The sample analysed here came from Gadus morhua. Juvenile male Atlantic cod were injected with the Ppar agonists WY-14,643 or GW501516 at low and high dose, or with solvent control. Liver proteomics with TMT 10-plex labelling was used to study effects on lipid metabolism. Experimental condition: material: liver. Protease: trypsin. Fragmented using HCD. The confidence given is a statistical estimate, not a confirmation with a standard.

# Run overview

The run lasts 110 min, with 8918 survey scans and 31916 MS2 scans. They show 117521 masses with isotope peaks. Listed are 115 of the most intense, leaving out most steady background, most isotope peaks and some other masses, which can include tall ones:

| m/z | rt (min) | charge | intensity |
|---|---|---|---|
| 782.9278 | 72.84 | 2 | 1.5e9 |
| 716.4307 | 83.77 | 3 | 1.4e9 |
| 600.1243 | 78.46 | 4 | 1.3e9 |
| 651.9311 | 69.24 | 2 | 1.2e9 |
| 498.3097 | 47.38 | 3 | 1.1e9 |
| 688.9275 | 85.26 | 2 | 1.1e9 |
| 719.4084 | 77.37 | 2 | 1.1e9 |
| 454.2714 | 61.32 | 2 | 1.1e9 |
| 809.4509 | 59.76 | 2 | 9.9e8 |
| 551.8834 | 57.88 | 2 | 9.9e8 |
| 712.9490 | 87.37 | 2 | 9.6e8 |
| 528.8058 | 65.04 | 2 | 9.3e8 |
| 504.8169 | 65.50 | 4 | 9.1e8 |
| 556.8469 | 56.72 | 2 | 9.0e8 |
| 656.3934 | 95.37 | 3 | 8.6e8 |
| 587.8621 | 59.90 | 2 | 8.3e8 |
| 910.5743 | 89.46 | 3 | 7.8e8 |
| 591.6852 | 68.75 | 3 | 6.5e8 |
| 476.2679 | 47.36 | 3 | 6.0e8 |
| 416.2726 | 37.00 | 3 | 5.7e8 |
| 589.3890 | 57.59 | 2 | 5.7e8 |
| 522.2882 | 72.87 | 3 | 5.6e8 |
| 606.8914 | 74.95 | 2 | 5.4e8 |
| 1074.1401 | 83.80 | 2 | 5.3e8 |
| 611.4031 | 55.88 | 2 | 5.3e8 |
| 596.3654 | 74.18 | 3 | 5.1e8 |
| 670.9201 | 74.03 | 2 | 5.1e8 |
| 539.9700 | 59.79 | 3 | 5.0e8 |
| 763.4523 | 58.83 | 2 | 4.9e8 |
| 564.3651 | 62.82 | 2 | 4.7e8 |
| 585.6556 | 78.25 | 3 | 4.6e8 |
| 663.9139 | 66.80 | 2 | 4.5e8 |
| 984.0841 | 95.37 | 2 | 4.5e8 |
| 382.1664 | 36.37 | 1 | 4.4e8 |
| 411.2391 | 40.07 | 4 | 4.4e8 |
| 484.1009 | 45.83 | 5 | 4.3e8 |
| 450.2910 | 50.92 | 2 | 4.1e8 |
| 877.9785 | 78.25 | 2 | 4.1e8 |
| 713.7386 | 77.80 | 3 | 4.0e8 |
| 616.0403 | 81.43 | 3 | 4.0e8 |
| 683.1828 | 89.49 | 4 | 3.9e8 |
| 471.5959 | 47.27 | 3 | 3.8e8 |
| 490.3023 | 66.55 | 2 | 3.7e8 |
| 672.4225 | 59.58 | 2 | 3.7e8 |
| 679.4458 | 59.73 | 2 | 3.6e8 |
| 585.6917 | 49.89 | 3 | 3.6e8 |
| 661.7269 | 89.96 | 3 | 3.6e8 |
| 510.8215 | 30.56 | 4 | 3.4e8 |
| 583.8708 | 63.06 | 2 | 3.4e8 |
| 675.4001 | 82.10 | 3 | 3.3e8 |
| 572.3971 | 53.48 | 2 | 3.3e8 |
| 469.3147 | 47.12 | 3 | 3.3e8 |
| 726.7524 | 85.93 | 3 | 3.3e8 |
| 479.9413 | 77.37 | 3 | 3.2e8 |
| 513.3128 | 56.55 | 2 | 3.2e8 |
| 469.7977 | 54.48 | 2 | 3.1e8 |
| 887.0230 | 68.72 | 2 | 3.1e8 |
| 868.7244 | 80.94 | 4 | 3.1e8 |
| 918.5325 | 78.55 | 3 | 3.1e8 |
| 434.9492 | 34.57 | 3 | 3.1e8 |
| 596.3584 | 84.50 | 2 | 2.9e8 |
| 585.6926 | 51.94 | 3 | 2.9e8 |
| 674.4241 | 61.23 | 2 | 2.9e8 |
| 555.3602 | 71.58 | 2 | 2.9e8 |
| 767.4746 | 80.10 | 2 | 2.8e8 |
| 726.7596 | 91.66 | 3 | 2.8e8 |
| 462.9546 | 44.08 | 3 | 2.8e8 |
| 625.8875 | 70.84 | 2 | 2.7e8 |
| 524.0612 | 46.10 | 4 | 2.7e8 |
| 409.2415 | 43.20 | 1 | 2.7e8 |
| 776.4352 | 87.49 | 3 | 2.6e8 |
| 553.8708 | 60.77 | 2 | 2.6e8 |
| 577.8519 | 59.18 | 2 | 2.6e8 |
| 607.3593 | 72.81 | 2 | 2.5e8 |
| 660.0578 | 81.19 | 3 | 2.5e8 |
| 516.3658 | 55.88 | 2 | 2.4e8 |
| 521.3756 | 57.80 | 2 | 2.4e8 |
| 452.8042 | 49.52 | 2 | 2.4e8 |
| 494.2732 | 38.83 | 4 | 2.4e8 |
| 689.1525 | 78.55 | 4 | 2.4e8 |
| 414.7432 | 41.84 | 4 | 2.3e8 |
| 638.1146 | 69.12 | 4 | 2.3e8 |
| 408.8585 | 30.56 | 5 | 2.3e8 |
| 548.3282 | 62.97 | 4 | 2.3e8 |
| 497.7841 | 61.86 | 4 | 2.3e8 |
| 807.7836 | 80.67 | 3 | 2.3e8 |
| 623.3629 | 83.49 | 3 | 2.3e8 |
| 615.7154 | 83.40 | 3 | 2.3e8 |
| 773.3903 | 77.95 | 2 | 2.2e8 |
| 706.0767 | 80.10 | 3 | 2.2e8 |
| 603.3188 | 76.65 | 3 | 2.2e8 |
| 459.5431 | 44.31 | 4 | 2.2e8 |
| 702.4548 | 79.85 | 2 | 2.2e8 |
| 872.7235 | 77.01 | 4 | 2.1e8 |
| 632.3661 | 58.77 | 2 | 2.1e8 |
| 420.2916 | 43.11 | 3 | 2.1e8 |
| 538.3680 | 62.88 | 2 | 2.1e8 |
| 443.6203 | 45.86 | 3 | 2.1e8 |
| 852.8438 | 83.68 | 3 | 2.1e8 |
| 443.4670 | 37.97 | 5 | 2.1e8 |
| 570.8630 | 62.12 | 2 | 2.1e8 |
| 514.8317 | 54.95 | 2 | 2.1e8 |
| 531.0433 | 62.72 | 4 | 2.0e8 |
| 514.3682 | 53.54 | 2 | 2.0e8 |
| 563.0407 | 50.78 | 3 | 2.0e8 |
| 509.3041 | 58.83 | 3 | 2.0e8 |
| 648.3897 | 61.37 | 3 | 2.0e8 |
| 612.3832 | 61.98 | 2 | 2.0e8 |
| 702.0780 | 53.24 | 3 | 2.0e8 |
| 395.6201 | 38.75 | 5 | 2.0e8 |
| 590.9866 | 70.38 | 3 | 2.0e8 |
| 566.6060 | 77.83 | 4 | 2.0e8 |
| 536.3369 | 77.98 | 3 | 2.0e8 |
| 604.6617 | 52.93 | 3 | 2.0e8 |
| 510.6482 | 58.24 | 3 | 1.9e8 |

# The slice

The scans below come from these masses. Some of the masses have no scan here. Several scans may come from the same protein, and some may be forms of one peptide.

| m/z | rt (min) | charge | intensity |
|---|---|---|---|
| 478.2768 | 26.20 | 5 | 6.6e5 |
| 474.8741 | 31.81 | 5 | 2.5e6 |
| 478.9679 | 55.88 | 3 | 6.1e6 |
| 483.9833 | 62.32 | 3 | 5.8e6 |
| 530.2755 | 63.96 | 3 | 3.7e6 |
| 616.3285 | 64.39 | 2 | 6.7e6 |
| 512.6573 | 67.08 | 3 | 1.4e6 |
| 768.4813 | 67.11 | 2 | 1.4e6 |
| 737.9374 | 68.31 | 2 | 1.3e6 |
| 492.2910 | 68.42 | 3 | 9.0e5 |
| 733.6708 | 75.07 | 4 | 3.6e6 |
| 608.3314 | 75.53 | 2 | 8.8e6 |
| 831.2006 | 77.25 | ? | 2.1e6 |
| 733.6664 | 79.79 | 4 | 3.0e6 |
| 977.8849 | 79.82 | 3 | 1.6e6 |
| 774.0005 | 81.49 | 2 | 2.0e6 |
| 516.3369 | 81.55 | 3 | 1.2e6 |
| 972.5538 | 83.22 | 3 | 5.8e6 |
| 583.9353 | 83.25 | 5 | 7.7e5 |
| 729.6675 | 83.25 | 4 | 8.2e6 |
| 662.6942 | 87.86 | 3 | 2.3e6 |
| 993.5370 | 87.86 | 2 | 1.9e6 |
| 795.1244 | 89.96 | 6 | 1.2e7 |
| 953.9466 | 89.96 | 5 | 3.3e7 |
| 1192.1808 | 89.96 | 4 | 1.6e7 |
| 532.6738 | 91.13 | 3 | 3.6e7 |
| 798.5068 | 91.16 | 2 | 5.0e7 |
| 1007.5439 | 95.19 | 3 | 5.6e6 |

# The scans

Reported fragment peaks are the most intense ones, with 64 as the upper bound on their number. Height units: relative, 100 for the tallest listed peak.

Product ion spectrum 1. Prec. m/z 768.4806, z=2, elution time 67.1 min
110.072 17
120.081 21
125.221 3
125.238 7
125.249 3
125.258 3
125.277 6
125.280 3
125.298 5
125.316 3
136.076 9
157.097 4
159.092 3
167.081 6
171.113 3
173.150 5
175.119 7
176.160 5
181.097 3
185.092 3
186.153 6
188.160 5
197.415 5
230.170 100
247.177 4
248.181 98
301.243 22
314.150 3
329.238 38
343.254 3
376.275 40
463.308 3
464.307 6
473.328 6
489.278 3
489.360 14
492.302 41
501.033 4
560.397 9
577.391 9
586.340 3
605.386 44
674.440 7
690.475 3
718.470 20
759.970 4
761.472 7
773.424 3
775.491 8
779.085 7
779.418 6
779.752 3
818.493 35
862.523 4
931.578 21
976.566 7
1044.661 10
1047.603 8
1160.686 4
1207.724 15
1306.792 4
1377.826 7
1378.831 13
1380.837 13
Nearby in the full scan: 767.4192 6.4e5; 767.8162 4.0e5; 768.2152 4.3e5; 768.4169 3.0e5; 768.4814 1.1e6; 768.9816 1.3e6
Best hit: (tmt)-VYLIGSNALK(tmt)
Confidence: almost certain
Source protein: Glycerol-3-phosphate phosphatase (PGP, A0A8C5FHG0)
Peak assignments:
y1: 376.275
y2: 489.360
y3: 560.397
y4: 674.440
y5: 761.472
y6: 818.493
y7: 931.578
y8: 1044.661
y9: 1207.724
b1: 329.238
b2: 492.302
b3: 605.386
b4: 718.470
b5: 775.491
b6: 862.523
b7: 976.566
b8: 1047.603
b9: 1160.686
a1: 301.243
a2: 464.307
a3: 577.391
a4: 690.475
p-NH3^2: 759.970
int(IG): 171.113
imm Y: 136.076
whole tag: 230.170

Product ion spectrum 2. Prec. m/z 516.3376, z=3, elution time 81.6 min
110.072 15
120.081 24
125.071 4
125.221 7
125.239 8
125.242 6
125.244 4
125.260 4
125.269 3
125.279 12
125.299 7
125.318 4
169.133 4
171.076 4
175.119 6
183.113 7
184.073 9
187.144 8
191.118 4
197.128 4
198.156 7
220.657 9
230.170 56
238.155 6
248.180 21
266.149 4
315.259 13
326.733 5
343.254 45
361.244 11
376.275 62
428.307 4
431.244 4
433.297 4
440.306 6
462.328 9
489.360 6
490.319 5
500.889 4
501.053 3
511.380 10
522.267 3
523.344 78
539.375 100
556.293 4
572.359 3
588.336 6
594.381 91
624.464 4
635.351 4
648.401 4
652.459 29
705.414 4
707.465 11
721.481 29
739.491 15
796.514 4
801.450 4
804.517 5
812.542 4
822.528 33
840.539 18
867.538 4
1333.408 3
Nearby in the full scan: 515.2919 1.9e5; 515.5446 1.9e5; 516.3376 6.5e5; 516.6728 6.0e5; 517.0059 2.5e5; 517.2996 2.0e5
Best hit: (tmt)-LPVLSTIAFK(tmt)
Confidence: almost certain
Source protein: COP9 signalosome complex subunit 6 (cops6, A0A8C4ZR64)
Peak assignments:
y1: 376.275
y2: 523.344
y3: 594.381
y4: 707.465
b1: 343.254
b2: 440.306
b3: 539.375
b4: 652.459
b5: 739.491
b6: 840.539
b5-H2O: 721.481
b6-H2O: 822.528
a1: 315.259
a3: 511.380
a4: 624.464
a6: 812.542
int(PV-CO): 169.133
int(PV): 197.128
imm F: 120.081
whole tag: 230.170

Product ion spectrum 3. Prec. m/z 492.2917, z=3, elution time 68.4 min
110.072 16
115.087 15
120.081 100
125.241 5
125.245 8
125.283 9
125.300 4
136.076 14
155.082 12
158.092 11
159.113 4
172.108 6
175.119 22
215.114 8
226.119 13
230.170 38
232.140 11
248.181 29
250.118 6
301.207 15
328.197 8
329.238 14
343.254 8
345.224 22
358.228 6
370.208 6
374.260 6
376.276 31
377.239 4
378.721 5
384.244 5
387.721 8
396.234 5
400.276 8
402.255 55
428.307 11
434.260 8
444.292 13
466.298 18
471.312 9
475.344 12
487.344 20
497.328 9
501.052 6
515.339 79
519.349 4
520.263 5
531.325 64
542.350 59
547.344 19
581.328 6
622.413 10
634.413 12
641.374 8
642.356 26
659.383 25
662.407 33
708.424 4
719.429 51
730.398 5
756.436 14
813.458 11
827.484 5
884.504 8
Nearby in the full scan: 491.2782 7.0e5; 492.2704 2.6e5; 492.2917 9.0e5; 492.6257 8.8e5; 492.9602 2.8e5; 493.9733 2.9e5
Best hit: (tmt)-ATLFGPQSVLGR
Confidence: almost certain
Source protein: Superoxide dismutase [Cu-Zn] (SOD3, A0A8C5ACF0)
Peak assignments:
y1: 175.119
y2: 232.140
y3: 345.224
y4: 444.292
y5: 531.325
y6: 659.383
y7: 756.436
y7^2: 378.721
y8: 813.458
b1: 301.207
b2: 402.255
b3: 515.339
b4: 662.407
b5: 719.429
y1-NH3: 158.092
y2-NH3: 215.114
y3-NH3: 328.197
y6-H2O: 641.374
y6-NH3: 642.356
y7-NH3^2: 370.208
b2-H2O: 384.244
b3-H2O: 497.328
a2: 374.260
a3: 487.344
a4: 634.413
int(GP): 155.082
int(PQ): 226.119
imm F: 120.081
whole tag: 230.170

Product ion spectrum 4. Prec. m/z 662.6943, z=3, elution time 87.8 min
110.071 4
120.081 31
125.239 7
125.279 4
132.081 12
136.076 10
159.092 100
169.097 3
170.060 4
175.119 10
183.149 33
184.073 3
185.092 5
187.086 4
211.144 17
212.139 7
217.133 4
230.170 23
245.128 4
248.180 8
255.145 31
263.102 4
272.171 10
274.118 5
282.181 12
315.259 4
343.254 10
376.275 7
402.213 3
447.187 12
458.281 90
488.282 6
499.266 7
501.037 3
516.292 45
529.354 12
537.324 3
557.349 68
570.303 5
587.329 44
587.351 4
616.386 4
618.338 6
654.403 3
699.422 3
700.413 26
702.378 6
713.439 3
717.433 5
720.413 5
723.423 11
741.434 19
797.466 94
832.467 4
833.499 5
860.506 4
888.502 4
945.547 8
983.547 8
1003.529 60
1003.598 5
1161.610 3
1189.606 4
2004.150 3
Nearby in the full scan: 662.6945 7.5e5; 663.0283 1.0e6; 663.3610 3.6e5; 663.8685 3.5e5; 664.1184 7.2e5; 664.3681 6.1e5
Best hit: (tmt)-LDVPSFDWPIAPFPR
Confidence: almost certain
Source protein: 4-aminobutyrate aminotransferase, mitochondrial (A0A8C5C5H7)
Peak assignments:
y1: 175.119
y2: 272.171
y4: 516.292
y5: 587.329
y6: 700.413
y7: 797.466
y8: 983.547
b1: 343.254
b2: 458.281
b3: 557.349
b4: 654.403
b5: 741.434
b6: 888.502
b7: 1003.529
b8: 1189.606
y2-NH3: 255.145
y3-NH3: 402.213
y4-NH3: 499.266
y5-NH3: 570.303
b5-H2O: 723.423
a1: 315.259
a3: 529.354
a5: 713.439
a6: 860.506
a8: 1161.610
int(AP): 169.097
int(PI-CO): 183.149
int(PS): 185.092
int(PI): 211.144
int(PF-CO): 217.133
int(PF): 245.128
int(FD): 263.102
int(PIA): 282.181
int(PSFD): 447.187
imm F: 120.081
imm W: 159.092
whole tag: 230.170

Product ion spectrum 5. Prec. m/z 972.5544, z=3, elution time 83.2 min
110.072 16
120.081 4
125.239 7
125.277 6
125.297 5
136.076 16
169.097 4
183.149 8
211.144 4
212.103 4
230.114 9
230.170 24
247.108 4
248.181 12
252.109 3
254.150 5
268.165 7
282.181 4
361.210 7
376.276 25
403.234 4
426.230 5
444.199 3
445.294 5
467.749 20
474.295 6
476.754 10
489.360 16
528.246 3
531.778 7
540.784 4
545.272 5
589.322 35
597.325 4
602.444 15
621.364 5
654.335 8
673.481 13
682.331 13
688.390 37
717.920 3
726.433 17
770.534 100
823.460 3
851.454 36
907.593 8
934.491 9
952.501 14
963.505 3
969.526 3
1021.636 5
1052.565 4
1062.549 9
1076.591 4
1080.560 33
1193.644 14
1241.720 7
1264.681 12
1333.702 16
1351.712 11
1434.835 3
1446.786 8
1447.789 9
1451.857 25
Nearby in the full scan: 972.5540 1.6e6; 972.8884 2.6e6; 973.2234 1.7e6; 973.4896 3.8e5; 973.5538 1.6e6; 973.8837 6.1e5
Best hit: (tmt)-MLDVYTQIASIPIGYNHPALLK(tmt)
Confidence: almost certain
Source protein: 4-aminobutyrate aminotransferase, mitochondrial (A0A8C5C5H7)
Peak assignments:
y1: 376.276
y2: 489.360
y3: 602.444
y4: 673.481
y5: 770.534
y6: 907.593
y7: 1021.636
y9: 1241.720
y9^2: 621.364
y11: 1451.857
y11^2: 726.433
b1: 361.210
b2: 474.295
b3: 589.322
b4: 688.390
b5: 851.454
b6: 952.501
b7: 1080.560
b8: 1193.644
b9: 1264.681
b10: 1351.712
y11-NH3: 1434.835
y11-NH3^2: 717.920
b6-H2O: 934.491
b7-H2O: 1062.549
b10-H2O: 1333.702
b11-H2O: 1446.786
a5: 823.460
a7: 1052.565
int(PA): 169.097
int(IP-CO): 183.149
int(IP): 211.144
int(TQ-H2O): 212.103
int(TQ): 230.114
int(NH): 252.109
int(PIG): 268.165
int(PAL): 282.181
int(PIGYN): 545.272
int(PIGYNH): 682.331
imm H: 110.072
imm Y: 136.076
whole tag: 230.170
b11-H2O+i: 1447.789

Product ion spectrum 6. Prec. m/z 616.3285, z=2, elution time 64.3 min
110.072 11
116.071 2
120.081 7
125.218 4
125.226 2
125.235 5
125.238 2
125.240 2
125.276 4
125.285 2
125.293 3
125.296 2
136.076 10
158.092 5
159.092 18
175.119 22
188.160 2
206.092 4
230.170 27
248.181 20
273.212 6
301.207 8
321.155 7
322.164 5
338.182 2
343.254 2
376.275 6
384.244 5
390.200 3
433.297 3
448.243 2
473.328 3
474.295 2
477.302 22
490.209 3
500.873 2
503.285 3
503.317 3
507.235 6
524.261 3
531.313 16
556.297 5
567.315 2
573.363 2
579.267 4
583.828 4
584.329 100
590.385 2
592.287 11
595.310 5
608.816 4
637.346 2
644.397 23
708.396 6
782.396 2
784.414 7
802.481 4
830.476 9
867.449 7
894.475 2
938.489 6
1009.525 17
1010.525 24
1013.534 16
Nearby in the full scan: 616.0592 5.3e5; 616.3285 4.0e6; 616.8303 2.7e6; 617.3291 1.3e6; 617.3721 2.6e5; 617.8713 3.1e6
Best hit: (tmt)-AM(ox)FIWYR
Confidence: almost certain
Source protein: 4-aminobutyrate aminotransferase, mitochondrial (A0A8C5C5H7)
Peak assignments:
y1: 175.119
y2: 338.182
y3: 524.261
y4: 637.346
y5: 784.414
b1: 301.207
b2: 448.243
b3: 595.310
b4: 708.396
b5: 894.475
y1-NH3: 158.092
y2-NH3: 321.155
y3-NH3: 507.235
y6-CH4SO: 867.449
b2-CH4SO: 384.244
b3-CH4SO: 531.313
b4-CH4SO: 644.397
b5-CH4SO: 830.476
a1: 273.212
a3: 567.315
p-CH4SO^2: 584.329
imm F: 120.081
imm Y: 136.076
imm W: 159.092
whole tag: 230.170

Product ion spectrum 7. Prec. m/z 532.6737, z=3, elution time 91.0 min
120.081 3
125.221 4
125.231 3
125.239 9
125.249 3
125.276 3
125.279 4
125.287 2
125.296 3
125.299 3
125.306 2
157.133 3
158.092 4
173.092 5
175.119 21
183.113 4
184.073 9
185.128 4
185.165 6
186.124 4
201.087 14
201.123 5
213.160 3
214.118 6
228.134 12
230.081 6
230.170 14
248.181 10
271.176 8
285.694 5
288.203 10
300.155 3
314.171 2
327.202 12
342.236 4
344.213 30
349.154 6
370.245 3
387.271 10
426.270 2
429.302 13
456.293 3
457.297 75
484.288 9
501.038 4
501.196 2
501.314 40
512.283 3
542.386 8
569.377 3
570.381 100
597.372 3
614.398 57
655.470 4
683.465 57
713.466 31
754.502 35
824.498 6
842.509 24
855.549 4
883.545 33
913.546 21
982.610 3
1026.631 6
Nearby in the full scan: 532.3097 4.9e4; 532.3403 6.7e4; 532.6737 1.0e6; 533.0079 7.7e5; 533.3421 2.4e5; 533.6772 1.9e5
Best hit: (tmt)-NLLLAEVLNVIR
Confidence: almost certain
Source protein: 4-aminobutyrate aminotransferase, mitochondrial (A0A8C5C5H7)
Peak assignments:
y1: 175.119
y2: 288.203
y3: 387.271
y4: 501.314
y5: 614.398
y6: 713.466
y7: 842.509
y8: 913.546
y9: 1026.631
b1: 344.213
b2: 457.297
b3: 570.381
b4: 683.465
b5: 754.502
b6: 883.545
b7: 982.610
y1-NH3: 158.092
y2-NH3: 271.176
y3-NH3: 370.245
y4-NH3: 484.288
y5-NH3: 597.372
y7-H2O: 824.498
a2: 429.302
a3: 542.386
a4: 655.470
a6: 855.549
int(LA-CO): 157.133
int(AE-CO): 173.092
int(LA): 185.128
int(VL-CO): 185.165
int(NV-CO): 186.124
int(AE): 201.087
int(VL): 213.160
int(NV): 214.118
int(LN): 228.134
int(AEV): 300.155
int(LAE): 314.171
int(VLN): 327.202
int(VLNV): 426.270
whole tag: 230.170

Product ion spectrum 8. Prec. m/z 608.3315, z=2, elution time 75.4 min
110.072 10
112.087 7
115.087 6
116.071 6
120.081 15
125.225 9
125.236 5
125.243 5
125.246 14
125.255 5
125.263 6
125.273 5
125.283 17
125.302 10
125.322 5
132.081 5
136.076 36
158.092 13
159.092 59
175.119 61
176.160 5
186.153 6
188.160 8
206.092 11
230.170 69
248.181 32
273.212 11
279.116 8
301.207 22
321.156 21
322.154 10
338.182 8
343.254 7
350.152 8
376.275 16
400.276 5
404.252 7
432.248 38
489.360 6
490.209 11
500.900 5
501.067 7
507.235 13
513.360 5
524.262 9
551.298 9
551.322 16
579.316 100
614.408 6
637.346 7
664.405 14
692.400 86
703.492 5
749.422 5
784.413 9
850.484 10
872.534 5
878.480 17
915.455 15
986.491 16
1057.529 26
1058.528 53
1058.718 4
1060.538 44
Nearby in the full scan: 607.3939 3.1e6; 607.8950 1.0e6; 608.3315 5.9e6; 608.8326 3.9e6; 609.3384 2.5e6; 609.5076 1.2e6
Against scan 6, the neutral mass is about 15.99 Da lighter. The peaks in common include scan 6's b1, y1, y2, y3, y4 and y5. Shifted by that mass: that scan's b2 to 432.248, b3 to 579.316, b4 to 692.400, b5 to 878.480.
Best hit: (tmt)-AMFIWYR
Confidence: almost certain
Source protein: 4-aminobutyrate aminotransferase, mitochondrial (A0A8C5C5H7)
Peak assignments:
y1: 175.119
y2: 338.182
y3: 524.262
y4: 637.346
y5: 784.413
y6: 915.455
b1: 301.207
b2: 432.248
b3: 579.316
b4: 692.400
b5: 878.480
y1-NH3: 158.092
y2-NH3: 321.156
y3-NH3: 507.235
a1: 273.212
a2: 404.252
a3: 551.322
a4: 664.405
a5: 850.484
int(MF): 279.116
int(WY-CO): 322.154
int(WY): 350.152
imm R-NH3: 112.087
imm F: 120.081
imm Y: 136.076
imm W: 159.092
whole tag: 230.170

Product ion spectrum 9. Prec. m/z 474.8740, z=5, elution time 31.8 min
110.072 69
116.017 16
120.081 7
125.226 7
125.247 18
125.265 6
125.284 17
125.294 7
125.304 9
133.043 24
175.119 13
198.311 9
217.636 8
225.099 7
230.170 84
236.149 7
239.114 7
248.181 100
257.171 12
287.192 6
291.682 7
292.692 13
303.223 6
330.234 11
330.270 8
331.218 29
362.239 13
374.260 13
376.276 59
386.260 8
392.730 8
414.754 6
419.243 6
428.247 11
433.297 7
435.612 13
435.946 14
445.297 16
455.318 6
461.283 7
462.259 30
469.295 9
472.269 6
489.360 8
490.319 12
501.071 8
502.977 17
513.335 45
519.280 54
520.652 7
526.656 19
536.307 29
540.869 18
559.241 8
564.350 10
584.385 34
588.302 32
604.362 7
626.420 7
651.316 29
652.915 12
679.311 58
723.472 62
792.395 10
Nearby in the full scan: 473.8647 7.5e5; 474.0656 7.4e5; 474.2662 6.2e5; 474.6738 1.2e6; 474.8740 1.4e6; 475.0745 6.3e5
Best hit: (tmt)-TMGC(cam)LATTHSK(tmt)PIHK(tmt) with an M+1 precursor
Confidence: almost certain
Source protein: 4-aminobutyrate aminotransferase, mitochondrial (A0A8C5C5H7)
Peak assignments:
y1: 376.276
y2: 513.335
y2^2: 257.171
y3: 626.420
y4: 723.472
y4^2: 362.239
y5^2: 540.869
y6^2: 584.385
y7^2: 652.915
y7^3: 435.612
y8^3: 469.295
y9^3: 502.977
y10^3: 526.656
y11^3: 564.350
b1: 331.218
b2: 462.259
b3: 519.280
b4: 679.311
b5: 792.395
a1: 303.223
a4: 651.316
int(HS): 225.099
int(TH): 239.114
int(SK(tmt)): 445.297
int(K(tmt)P): 455.318
imm H: 110.072
imm C(cam): 133.043
whole tag: 230.170
y7^3+i: 435.946

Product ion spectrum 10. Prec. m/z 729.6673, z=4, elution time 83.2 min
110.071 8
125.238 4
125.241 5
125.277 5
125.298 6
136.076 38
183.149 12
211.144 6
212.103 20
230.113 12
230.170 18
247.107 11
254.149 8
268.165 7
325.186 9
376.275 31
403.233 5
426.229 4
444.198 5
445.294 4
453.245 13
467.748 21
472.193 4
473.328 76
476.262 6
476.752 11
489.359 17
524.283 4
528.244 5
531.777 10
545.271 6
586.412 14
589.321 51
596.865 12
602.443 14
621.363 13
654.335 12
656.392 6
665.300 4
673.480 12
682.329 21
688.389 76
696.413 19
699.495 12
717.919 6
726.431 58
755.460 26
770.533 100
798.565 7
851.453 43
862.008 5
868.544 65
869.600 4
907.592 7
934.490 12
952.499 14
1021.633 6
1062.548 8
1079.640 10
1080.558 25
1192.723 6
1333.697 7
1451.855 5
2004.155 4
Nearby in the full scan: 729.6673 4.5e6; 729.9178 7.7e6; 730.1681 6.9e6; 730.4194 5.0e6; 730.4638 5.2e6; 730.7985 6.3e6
The same neutral mass as scan 5, in a different charge state and at about the same time. Shared peaks include that scan's y3, y4, y5, y6, y7, y9^2, y11 and y11^2.
Best hit: (tmt)-MLDVYTQIASIPIGYNHPALLK(tmt)
Confidence: almost certain
Source protein: 4-aminobutyrate aminotransferase, mitochondrial (A0A8C5C5H7)
Peak assignments:
y1: 376.275
y2: 489.359
y3: 602.443
y4: 673.480
y5: 770.533
y6: 907.592
y7: 1021.633
y9^2: 621.363
y11: 1451.855
y11^2: 726.431
y14^2: 862.008
b3: 589.321
b4: 688.389
b5: 851.453
b6: 952.499
b7: 1080.558
y11-NH3^2: 717.919
b6-H2O: 934.490
b7-H2O: 1062.548
b10-H2O: 1333.697
int(IP-CO): 183.149
int(IP): 211.144
int(TQ-H2O): 212.103
int(TQ): 230.113
int(PIG): 268.165
int(GYNH): 472.193
int(PIGYN): 545.271
int(PIGYNH): 682.329
imm H: 110.071
imm Y: 136.076
whole tag: 230.170

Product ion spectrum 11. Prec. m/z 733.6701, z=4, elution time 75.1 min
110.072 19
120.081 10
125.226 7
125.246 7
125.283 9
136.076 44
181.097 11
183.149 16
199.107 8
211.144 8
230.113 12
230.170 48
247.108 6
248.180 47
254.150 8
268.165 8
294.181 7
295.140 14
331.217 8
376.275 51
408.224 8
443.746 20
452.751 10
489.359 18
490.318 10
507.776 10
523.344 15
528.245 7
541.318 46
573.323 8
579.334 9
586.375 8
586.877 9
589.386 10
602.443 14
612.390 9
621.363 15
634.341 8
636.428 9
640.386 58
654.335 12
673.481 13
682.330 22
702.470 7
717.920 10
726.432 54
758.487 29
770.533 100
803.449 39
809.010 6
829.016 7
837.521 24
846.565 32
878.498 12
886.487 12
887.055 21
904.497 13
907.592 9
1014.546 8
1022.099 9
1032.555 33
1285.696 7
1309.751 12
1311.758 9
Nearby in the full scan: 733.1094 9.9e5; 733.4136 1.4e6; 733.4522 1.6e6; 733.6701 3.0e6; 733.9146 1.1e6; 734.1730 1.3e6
Against scan 5, the neutral mass is about 16.01 Da heavier. Shared peaks include scan 5's y1, y2, y3, y4, y5, y6, y9^2 and y11^2.
Best hit: (tmt)-M(ox)LDVYTQIASIPIGYNHPALLK(tmt)
Confidence: highly likely
Source protein: 4-aminobutyrate aminotransferase, mitochondrial (A0A8C5C5H7)
Peak assignments:
y1: 376.275
y2: 489.359
y3: 602.443
y4: 673.481
y5: 770.533
y6: 907.592
y9^2: 621.363
y11^2: 726.432
y11-NH3^2: 717.920
b3-CH4SO: 541.318
b4-CH4SO: 640.386
b5-CH4SO: 803.449
b6-CH4SO: 904.497
b7-CH4SO: 1032.555
int(PIG): 268.165
int(PIGYNH): 682.330
imm H: 110.072
imm Y: 136.076
whole tag: 230.170

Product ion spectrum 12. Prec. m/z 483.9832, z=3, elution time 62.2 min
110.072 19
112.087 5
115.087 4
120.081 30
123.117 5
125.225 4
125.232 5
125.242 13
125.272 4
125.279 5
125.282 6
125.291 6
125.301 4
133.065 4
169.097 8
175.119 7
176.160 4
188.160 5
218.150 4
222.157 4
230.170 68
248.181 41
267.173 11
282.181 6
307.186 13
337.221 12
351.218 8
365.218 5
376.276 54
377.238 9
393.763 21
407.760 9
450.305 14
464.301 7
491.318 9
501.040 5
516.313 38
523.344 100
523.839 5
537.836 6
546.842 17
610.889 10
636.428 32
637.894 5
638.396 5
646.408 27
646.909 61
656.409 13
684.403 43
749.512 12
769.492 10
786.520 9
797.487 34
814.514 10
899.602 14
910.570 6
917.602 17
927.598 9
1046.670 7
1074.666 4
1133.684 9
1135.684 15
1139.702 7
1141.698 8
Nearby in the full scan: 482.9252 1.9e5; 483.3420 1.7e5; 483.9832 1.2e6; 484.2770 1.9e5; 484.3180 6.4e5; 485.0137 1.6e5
Best hit: (tmt)-FRPALIFK(tmt)
Confidence: almost certain
Source protein: 4-aminobutyrate aminotransferase, mitochondrial (A0A8C5C5H7)
Peak assignments:
y1: 376.276
y2: 523.344
y3: 636.428
y4: 749.512
y6: 917.602
b1: 377.238
b2^2: 267.173
b4^2: 351.218
b5: 814.514
b5^2: 407.760
b6: 927.598
b6^2: 464.301
b7: 1074.666
b7^2: 537.836
b2-NH3: 516.313
b3-NH3^2: 307.186
b4-NH3: 684.403
b5-NH3: 797.487
b6-NH3: 910.570
a5: 786.520
a6: 899.602
a7: 1046.670
int(PA): 169.097
int(PAL): 282.181
imm R-NH3: 112.087
imm F: 120.081
whole tag: 230.170

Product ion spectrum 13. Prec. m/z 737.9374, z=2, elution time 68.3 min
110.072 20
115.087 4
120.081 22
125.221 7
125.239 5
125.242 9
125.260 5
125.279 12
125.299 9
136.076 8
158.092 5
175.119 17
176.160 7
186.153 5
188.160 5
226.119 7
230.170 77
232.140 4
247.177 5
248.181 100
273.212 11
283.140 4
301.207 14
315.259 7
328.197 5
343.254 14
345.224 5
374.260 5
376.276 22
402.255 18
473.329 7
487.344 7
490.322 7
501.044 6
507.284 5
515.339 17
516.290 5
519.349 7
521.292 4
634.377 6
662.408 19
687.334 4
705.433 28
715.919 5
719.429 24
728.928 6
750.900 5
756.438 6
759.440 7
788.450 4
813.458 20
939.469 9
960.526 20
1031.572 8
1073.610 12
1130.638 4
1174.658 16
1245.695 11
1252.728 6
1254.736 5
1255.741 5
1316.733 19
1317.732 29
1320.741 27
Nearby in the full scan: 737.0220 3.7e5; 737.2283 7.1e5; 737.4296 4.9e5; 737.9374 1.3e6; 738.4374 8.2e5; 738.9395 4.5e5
Same neutral mass as scan 3, in a different charge state and at about the same time. Recurring here: that scan's b3, b4, b5, y1, y2, y3, y7 and y8.
Best hit: (tmt)-ATLFGPQSVLGR
Confidence: highly likely
Source protein: Superoxide dismutase [Cu-Zn] (SOD3, A0A8C5ACF0)
Peak assignments:
y1: 175.119
y2: 232.140
y3: 345.224
y7: 756.438
y8: 813.458
y9: 960.526
y10: 1073.610
y11: 1174.658
b1: 301.207
b2: 402.255
b3: 515.339
b4: 662.408
b5: 719.429
b8: 1031.572
b9: 1130.638
y1-NH3: 158.092
y3-NH3: 328.197
a1: 273.212
a2: 374.260
a3: 487.344
p-H2O^2: 728.928
int(GPQ): 283.140
imm F: 120.081
whole tag: 230.170

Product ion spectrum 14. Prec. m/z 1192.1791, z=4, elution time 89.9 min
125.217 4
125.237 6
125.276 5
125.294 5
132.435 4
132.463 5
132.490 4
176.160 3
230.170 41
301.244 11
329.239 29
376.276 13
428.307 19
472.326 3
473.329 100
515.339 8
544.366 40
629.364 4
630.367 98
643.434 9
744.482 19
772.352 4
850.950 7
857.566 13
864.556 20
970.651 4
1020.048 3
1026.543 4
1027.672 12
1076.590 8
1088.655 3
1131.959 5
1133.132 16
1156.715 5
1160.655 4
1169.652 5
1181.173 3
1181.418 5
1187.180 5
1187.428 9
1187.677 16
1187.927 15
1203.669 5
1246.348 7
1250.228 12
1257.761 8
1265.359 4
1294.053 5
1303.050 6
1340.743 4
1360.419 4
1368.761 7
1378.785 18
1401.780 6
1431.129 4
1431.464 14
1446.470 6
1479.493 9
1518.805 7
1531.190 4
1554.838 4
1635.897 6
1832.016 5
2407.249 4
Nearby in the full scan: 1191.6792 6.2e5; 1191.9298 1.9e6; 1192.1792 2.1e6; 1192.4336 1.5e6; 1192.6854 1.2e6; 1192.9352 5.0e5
Best hit: (tmt)-VVSDPNNASAFVNRPALGILPPESFVDK(tmt)LTEGLLTVAPK(tmt) with an M+2 precursor
Confidence: almost certain
Source protein: 4-aminobutyrate aminotransferase, mitochondrial (A0A8C5C5H7)
Peak assignments:
y1: 376.276
y2: 473.329
y3: 544.366
y4: 643.434
y5: 744.482
y6: 857.566
y7: 970.651
y8: 1027.672
y9: 1156.715
y10: 1257.761
y12^2: 864.556
y16^2: 1088.655
y19^2: 1250.228
y35^3: 1378.785
b1: 329.239
b2: 428.307
b3: 515.339
b4: 630.367
b8: 1026.543
b14^2: 850.950
b18^2: 1020.048
b19^2: 1076.590
b20^2: 1133.132
b27^2: 1518.805
b28^3: 1131.959
b29^3: 1169.652
b31^3: 1246.348
b32^3: 1265.359
b33^3: 1303.050
b34^3: 1340.743
b37^3: 1431.129
a1: 301.244
p-H2O^4: 1187.180
p-NH3^4: 1187.428
whole tag: 230.170
p-NH3^4+i: 1187.677
p-NH3^4+2i: 1187.927
b37^3+i: 1431.464

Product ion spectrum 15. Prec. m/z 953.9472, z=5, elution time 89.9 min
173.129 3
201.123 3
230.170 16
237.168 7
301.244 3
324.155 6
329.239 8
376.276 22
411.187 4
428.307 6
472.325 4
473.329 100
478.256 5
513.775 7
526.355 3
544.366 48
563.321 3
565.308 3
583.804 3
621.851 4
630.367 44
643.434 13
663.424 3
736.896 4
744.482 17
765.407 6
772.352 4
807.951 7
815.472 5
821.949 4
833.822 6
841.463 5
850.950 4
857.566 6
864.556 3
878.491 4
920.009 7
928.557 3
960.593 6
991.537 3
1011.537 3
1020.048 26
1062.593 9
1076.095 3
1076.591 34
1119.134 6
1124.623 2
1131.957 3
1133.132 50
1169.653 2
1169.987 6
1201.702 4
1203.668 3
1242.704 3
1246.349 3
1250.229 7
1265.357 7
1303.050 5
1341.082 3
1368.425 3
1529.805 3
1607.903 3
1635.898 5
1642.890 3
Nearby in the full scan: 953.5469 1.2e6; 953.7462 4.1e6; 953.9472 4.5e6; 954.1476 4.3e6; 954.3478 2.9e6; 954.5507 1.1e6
Best hit: (tmt)-VVSDPNNASAFVNRPALGILPPESFVDK(tmt)LTEGLLTVAPK(tmt) with an M+2 precursor
Confidence: almost certain
Source protein: 4-aminobutyrate aminotransferase, mitochondrial (A0A8C5C5H7)
Peak assignments:
y1: 376.276
y2: 473.329
y2^2: 237.168
y3: 544.366
y4: 643.434
y5: 744.482
y6: 857.566
y12^2: 864.556
y18^2: 1201.702
y19^2: 1250.229
y19^3: 833.822
b1: 329.239
b2: 428.307
b4: 630.367
b6: 841.463
b14^2: 850.950
b17^2: 991.537
b18^2: 1020.048
b19^2: 1076.591
b20^2: 1133.132
b28^3: 1131.957
b29^3: 1169.653
b31^3: 1246.349
b32^3: 1265.357
b33^3: 1303.050
y3-H2O: 526.355
b18-NH3^2: 1011.537
b20-NH3^2: 1124.623
a1: 301.244
int(TV-CO): 173.129
int(TV): 201.123
int(PPE): 324.155
int(PPES): 411.187
whole tag: 230.170
b29^3+i: 1169.987

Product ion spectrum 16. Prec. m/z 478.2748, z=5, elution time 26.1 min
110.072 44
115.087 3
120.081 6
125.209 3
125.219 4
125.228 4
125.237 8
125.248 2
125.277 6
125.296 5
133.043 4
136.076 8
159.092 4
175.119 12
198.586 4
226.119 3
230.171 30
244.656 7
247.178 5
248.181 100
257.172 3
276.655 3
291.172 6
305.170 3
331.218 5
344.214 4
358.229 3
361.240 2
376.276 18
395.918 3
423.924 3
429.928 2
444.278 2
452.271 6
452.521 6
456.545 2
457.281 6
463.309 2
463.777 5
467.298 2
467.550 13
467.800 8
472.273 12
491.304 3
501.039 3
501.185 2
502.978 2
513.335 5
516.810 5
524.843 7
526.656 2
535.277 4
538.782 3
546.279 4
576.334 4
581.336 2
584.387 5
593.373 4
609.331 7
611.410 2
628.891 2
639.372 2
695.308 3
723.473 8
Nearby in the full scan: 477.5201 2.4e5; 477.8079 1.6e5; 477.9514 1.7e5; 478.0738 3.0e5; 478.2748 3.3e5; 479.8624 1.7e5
Best hit: (tmt)-TM(ox)GC(cam)LATTHSK(tmt)PIHK(tmt) with an M+2 precursor
Confidence: highly likely
Source protein: 4-aminobutyrate aminotransferase, mitochondrial (A0A8C5C5H7)
Peak assignments:
y1: 376.276
y2: 513.335
y2^2: 257.172
y4: 723.473
y6^2: 584.387
y9^3: 502.978
y10^3: 526.656
b1: 331.218
b3: 535.277
b4: 695.308
imm H: 110.072
imm C(cam): 133.043
whole tag: 230.171

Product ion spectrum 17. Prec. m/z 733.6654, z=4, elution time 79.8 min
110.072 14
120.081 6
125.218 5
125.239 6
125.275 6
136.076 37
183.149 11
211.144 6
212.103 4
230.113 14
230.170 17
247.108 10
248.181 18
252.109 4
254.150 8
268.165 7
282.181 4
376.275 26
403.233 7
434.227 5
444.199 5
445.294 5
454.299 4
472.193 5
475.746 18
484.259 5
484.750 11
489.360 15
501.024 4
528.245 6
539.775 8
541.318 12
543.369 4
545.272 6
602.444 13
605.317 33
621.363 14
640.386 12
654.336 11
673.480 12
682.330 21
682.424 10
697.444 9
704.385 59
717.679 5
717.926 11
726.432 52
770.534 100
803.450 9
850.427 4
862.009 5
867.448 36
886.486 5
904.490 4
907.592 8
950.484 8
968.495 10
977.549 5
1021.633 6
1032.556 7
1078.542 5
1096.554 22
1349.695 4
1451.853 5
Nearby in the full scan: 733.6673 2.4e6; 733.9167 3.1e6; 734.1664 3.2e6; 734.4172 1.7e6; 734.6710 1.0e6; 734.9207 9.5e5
The same precursor as scan 11, but 5 min later. Shared peaks include that scan's y1, y2, y3, y4, y5, y6, y9^2 and y11^2.
Best hit: (tmt)-M(ox)LDVYTQIASIPIGYNHPALLK(tmt)
Confidence: almost certain
Source protein: 4-aminobutyrate aminotransferase, mitochondrial (A0A8C5C5H7)
Peak assignments:
y1: 376.275
y2: 489.360
y3: 602.444
y4: 673.480
y5: 770.534
y6: 907.592
y6^2: 454.299
y7: 1021.633
y9^2: 621.363
y11: 1451.853
y11^2: 726.432
y14^2: 862.009
b3: 605.317
b4: 704.385
b5: 867.448
b6: 968.495
b7: 1096.554
b3-CH4SO: 541.318
b4-CH4SO: 640.386
b5-CH4SO: 803.450
b6-H2O: 950.484
b7-CH4SO: 1032.556
b7-H2O: 1078.542
b10-H2O: 1349.695
int(IP-CO): 183.149
int(IP): 211.144
int(TQ-H2O): 212.103
int(TQ): 230.113
int(NH): 252.109
int(PIG): 268.165
int(PAL): 282.181
int(GYNH): 472.193
int(PIGYN): 545.272
int(PIGYNH): 682.330
imm H: 110.072
imm Y: 136.076
whole tag: 230.170

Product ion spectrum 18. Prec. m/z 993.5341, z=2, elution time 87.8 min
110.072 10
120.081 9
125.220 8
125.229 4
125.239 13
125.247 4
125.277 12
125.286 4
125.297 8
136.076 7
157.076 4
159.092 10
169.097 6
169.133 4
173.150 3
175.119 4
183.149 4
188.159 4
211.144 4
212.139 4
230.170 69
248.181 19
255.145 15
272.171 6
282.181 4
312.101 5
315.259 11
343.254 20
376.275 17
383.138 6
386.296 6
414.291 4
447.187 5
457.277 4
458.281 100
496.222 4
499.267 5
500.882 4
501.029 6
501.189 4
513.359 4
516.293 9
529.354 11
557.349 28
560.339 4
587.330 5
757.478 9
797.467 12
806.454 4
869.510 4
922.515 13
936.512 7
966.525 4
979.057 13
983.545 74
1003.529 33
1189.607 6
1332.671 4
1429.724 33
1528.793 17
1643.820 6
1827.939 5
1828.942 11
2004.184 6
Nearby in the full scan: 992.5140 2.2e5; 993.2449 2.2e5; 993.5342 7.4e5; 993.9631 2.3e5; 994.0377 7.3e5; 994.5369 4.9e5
The same neutral mass as scan 4, in a different charge state and at about the same time. The peaks in common include that scan's b7, b8, y1, y2, y4, y5, y7 and y8.
Best hit: (tmt)-LDVPSFDWPIAPFPR
Confidence: almost certain
Source protein: 4-aminobutyrate aminotransferase, mitochondrial (A0A8C5C5H7)
Peak assignments:
y1: 175.119
y2: 272.171
y4: 516.293
y5: 587.330
y7: 797.467
y8: 983.545
y11: 1332.671
y12: 1429.724
y13: 1528.793
y14: 1643.820
b1: 343.254
b2: 458.281
b3: 557.349
b7: 1003.529
b8: 1189.607
y2-NH3: 255.145
y4-NH3: 499.267
y8-NH3: 966.525
a1: 315.259
a3: 529.354
int(AP): 169.097
int(PI-CO): 183.149
int(PI): 211.144
int(PIA): 282.181
int(PSFD): 447.187
imm F: 120.081
imm W: 159.092
whole tag: 230.170

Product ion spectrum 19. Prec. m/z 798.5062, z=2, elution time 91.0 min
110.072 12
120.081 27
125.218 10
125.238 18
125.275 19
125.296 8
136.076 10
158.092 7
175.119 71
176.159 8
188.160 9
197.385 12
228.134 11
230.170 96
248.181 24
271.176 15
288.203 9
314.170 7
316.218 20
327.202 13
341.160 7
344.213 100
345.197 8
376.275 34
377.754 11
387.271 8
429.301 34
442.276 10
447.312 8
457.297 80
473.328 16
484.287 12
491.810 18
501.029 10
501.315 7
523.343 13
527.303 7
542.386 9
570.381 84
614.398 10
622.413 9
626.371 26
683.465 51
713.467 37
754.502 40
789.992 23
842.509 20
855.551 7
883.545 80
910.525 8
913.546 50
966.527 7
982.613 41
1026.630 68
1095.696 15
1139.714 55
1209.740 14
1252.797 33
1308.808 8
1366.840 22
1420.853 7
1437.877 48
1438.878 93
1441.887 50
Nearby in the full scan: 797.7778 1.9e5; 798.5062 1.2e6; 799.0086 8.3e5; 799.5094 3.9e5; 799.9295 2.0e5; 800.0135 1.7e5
Same neutral mass as scan 7, at another charge and at about the same time. The peaks in common include scan 7's y2, y3, y4, y5, y6, y7, y8 and y9.
Best hit: (tmt)-NLLLAEVLNVIR
Confidence: almost certain
Source protein: 4-aminobutyrate aminotransferase, mitochondrial (A0A8C5C5H7)
Peak assignments:
y1: 175.119
y2: 288.203
y3: 387.271
y4: 501.315
y5: 614.398
y6: 713.467
y7: 842.509
y8: 913.546
y9: 1026.630
y10: 1139.714
y11: 1252.797
b1: 344.213
b2: 457.297
b3: 570.381
b4: 683.465
b5: 754.502
b6: 883.545
b7: 982.613
b8: 1095.696
b9: 1209.740
b10: 1308.808
y1-NH3: 158.092
y2-NH3: 271.176
y4-NH3: 484.287
a1: 316.218
a2: 429.301
a3: 542.386
a6: 855.551
p-NH3^2: 789.992
int(LN): 228.134
int(LAE): 314.170
int(VLN): 327.202
whole tag: 230.170

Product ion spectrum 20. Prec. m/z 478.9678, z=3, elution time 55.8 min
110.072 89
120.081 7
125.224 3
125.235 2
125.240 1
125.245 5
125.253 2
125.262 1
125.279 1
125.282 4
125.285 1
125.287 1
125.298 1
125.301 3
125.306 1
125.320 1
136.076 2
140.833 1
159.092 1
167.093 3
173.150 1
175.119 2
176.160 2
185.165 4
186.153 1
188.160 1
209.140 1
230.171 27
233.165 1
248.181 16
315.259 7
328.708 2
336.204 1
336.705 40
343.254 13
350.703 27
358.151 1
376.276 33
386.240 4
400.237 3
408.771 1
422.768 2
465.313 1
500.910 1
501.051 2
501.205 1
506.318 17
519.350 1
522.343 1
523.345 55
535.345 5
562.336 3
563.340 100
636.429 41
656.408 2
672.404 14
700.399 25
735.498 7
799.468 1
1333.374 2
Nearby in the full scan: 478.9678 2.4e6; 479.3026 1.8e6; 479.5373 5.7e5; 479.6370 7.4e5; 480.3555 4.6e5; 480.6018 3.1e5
Best hit: (tmt)-LYGHVLFK(tmt)
Confidence: almost certain
Source protein: Superoxide dismutase [Cu-Zn] (SOD3, A0A8C5ACF0)
Peak assignments:
y1: 376.276
y2: 523.345
y3: 636.429
y4: 735.498
b1: 343.254
b2: 506.318
b3: 563.340
b4: 700.399
b4^2: 350.703
b5: 799.468
b5^2: 400.237
a1: 315.259
a3: 535.345
a4: 672.404
int(YGH): 358.151
imm H: 110.072
imm F: 120.081
imm Y: 136.076
whole tag: 230.171

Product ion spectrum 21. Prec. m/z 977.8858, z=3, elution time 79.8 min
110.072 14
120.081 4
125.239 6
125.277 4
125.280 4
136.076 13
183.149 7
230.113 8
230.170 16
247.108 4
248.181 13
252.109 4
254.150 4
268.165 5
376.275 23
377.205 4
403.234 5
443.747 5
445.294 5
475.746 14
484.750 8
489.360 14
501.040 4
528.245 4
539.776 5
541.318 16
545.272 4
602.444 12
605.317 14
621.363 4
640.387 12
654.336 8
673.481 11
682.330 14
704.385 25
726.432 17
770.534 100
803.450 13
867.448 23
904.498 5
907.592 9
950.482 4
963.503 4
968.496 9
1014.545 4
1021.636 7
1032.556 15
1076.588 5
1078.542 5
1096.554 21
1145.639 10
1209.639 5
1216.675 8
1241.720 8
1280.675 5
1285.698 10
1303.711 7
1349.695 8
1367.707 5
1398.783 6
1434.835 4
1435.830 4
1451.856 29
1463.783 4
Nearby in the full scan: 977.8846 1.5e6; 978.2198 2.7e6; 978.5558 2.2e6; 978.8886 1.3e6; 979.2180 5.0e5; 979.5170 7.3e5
The same neutral mass as scan 17, at another charge and at about the same time. Recurring here: that scan's y3, y4, y5, y6, y7, y9^2, y11 and y11^2.
Best hit: (tmt)-M(ox)LDVYTQIASIPIGYNHPALLK(tmt)
Confidence: almost certain
Source protein: 4-aminobutyrate aminotransferase, mitochondrial (A0A8C5C5H7)
Peak assignments:
y1: 376.275
y2: 489.360
y3: 602.444
y4: 673.481
y5: 770.534
y6: 907.592
y7: 1021.636
y9: 1241.720
y9^2: 621.363
y11: 1451.856
y11^2: 726.432
b1: 377.205
b3: 605.317
b4: 704.385
b5: 867.448
b6: 968.496
b7: 1096.554
b8: 1209.639
b9: 1280.675
b10: 1367.707
y11-NH3: 1434.835
b3-CH4SO: 541.318
b4-CH4SO: 640.387
b5-CH4SO: 803.450
b6-CH4SO: 904.498
b6-H2O: 950.482
b7-CH4SO: 1032.556
b7-H2O: 1078.542
b8-CH4SO: 1145.639
b9-CH4SO: 1216.675
b10-CH4SO: 1303.711
b10-H2O: 1349.695
int(TQ): 230.113
int(NH): 252.109
int(PIG): 268.165
int(PIGYN): 545.272
int(PIGYNH): 682.330
imm H: 110.072
imm Y: 136.076
whole tag: 230.170
y11-NH3+i: 1435.830

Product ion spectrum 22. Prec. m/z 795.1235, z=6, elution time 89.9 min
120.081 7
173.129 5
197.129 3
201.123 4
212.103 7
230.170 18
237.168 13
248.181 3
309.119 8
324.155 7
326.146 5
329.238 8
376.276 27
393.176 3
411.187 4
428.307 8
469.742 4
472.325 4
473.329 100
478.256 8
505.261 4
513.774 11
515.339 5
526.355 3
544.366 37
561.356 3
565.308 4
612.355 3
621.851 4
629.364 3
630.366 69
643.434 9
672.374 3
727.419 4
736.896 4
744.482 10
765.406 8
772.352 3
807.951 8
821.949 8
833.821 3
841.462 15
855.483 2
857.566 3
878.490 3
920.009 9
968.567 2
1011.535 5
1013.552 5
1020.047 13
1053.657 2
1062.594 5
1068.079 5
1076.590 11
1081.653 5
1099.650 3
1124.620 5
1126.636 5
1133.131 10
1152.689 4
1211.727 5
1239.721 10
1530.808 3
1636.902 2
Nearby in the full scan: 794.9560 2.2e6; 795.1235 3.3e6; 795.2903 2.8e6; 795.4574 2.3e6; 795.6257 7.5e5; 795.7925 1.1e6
Best hit: (tmt)-VVSDPNNASAFVNRPALGILPPESFVDK(tmt)LTEGLLTVAPK(tmt) with an M+2 precursor
Confidence: highly likely
Source protein: 4-aminobutyrate aminotransferase, mitochondrial (A0A8C5C5H7)
Peak assignments:
y1: 376.276
y2: 473.329
y2^2: 237.168
y3: 544.366
y4: 643.434
y5: 744.482
y6: 857.566
y19^3: 833.821
b1: 329.238
b2: 428.307
b3: 515.339
b4: 630.366
b5: 727.419
b6: 841.462
b18^2: 1020.047
b19^2: 1076.590
b20^2: 1133.131
y3-H2O: 526.355
b4-H2O: 612.355
b18-NH3^2: 1011.535
b19-NH3^2: 1068.079
b20-NH3^2: 1124.620
int(TV-CO): 173.129
int(TV): 201.123
int(PN): 212.103
int(PPE): 324.155
int(PNN): 326.146
int(PPES): 411.187
imm F: 120.081
whole tag: 230.170

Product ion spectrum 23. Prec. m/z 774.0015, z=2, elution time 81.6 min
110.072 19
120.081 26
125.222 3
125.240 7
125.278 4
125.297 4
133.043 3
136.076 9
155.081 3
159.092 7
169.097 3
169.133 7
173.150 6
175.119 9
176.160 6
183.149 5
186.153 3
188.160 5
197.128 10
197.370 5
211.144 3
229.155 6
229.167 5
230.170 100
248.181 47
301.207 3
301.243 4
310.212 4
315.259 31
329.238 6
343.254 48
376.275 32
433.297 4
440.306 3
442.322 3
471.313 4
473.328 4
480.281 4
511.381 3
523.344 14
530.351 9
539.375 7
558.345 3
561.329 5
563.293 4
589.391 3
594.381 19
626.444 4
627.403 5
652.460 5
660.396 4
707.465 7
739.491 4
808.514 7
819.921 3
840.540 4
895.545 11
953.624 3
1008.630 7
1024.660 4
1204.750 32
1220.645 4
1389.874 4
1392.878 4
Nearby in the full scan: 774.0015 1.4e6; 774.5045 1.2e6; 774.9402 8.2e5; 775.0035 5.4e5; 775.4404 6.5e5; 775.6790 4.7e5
The same neutral mass as scan 2, at another charge and at about the same time. Shared peaks include scan 2's b3, b4, b5, b6, y1, y2, y3 and y4.
Best hit: (tmt)-LPVLSTIAFK(tmt)
Confidence: almost certain
Source protein: COP9 signalosome complex subunit 6 (cops6, A0A8C4ZR64)
Peak assignments:
y1: 376.275
y2: 523.344
y3: 594.381
y4: 707.465
y5: 808.514
y6: 895.545
y7: 1008.630
y9: 1204.750
b1: 343.254
b2: 440.306
b3: 539.375
b4: 652.460
b5: 739.491
b6: 840.540
b7: 953.624
b8: 1024.660
a1: 315.259
a3: 511.381
int(PV-CO): 169.133
int(PV): 197.128
int(PVL): 310.212
imm F: 120.081
whole tag: 230.170

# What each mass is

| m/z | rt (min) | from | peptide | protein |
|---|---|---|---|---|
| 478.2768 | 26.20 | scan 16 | (tmt)-TM(ox)GC(cam)LATTHSK(tmt)PIHK(tmt) with an M+2 precursor | 4-aminobutyrate aminotransferase, mitochondrial (A0A8C5C5H7) |
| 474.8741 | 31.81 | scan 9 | (tmt)-TMGC(cam)LATTHSK(tmt)PIHK(tmt) with an M+1 precursor | 4-aminobutyrate aminotransferase, mitochondrial (A0A8C5C5H7) |
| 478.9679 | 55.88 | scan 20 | (tmt)-LYGHVLFK(tmt) | SOD3 |
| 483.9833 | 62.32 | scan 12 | (tmt)-FRPALIFK(tmt) | 4-aminobutyrate aminotransferase, mitochondrial (A0A8C5C5H7) |
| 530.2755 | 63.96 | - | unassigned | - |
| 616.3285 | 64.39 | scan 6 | (tmt)-AM(ox)FIWYR | 4-aminobutyrate aminotransferase, mitochondrial (A0A8C5C5H7) |
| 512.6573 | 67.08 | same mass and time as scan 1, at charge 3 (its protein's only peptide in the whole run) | (tmt)-VYLIGSNALK(tmt) | PGP (rests on one peptide) |
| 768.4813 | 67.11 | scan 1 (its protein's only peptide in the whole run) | (tmt)-VYLIGSNALK(tmt) | PGP (rests on one peptide) |
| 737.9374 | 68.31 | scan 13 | (tmt)-ATLFGPQSVLGR | SOD3 |
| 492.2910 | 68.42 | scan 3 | (tmt)-ATLFGPQSVLGR | SOD3 |
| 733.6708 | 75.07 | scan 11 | (tmt)-M(ox)LDVYTQIASIPIGYNHPALLK(tmt) | 4-aminobutyrate aminotransferase, mitochondrial (A0A8C5C5H7) |
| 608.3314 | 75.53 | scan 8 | (tmt)-AMFIWYR | 4-aminobutyrate aminotransferase, mitochondrial (A0A8C5C5H7) |
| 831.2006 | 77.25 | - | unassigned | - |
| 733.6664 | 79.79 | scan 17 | (tmt)-M(ox)LDVYTQIASIPIGYNHPALLK(tmt) | 4-aminobutyrate aminotransferase, mitochondrial (A0A8C5C5H7) |
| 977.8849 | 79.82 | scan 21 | (tmt)-M(ox)LDVYTQIASIPIGYNHPALLK(tmt) | 4-aminobutyrate aminotransferase, mitochondrial (A0A8C5C5H7) |
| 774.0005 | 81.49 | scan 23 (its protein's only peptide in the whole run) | (tmt)-LPVLSTIAFK(tmt) | cops6 (rests on one peptide) |
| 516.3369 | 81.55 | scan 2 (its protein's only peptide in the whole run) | (tmt)-LPVLSTIAFK(tmt) | cops6 (rests on one peptide) |
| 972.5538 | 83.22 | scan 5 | (tmt)-MLDVYTQIASIPIGYNHPALLK(tmt) | 4-aminobutyrate aminotransferase, mitochondrial (A0A8C5C5H7) |
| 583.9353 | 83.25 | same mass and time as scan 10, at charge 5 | (tmt)-MLDVYTQIASIPIGYNHPALLK(tmt) | 4-aminobutyrate aminotransferase, mitochondrial (A0A8C5C5H7) |
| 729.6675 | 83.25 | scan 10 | (tmt)-MLDVYTQIASIPIGYNHPALLK(tmt) | 4-aminobutyrate aminotransferase, mitochondrial (A0A8C5C5H7) |
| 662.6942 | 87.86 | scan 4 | (tmt)-LDVPSFDWPIAPFPR | 4-aminobutyrate aminotransferase, mitochondrial (A0A8C5C5H7) |
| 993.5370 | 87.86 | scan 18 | (tmt)-LDVPSFDWPIAPFPR | 4-aminobutyrate aminotransferase, mitochondrial (A0A8C5C5H7) |
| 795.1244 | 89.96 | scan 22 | (tmt)-VVSDPNNASAFVNRPALGILPPESFVDK(tmt)LTEGLLTVAPK(tmt) with an M+2 precursor | 4-aminobutyrate aminotransferase, mitochondrial (A0A8C5C5H7) |
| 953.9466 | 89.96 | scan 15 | (tmt)-VVSDPNNASAFVNRPALGILPPESFVDK(tmt)LTEGLLTVAPK(tmt) with an M+2 precursor | 4-aminobutyrate aminotransferase, mitochondrial (A0A8C5C5H7) |
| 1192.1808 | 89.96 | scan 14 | (tmt)-VVSDPNNASAFVNRPALGILPPESFVDK(tmt)LTEGLLTVAPK(tmt) with an M+2 precursor | 4-aminobutyrate aminotransferase, mitochondrial (A0A8C5C5H7) |
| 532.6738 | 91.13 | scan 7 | (tmt)-NLLLAEVLNVIR | 4-aminobutyrate aminotransferase, mitochondrial (A0A8C5C5H7) |
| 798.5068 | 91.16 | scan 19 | (tmt)-NLLLAEVLNVIR | 4-aminobutyrate aminotransferase, mitochondrial (A0A8C5C5H7) |
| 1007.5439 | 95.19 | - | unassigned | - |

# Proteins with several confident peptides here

- Scans 3, 13 and 20: 2 peptides of Superoxide dismutase [Cu-Zn] (SOD3, A0A8C5ACF0). These scans cover residues 62-69 and 148-159 of its 205 residues.
- Scans 4, 5, 6, 7, 8, 9, 10, 11, 12, 14, 15, 16, 17, 18, 19, 21 and 22: 7 peptides of 4-aminobutyrate aminotransferase, mitochondrial (A0A8C5C5H7). These scans cover residues 101-161, 182-188, 223-252, 391-402 and 476-483 of its 502 residues.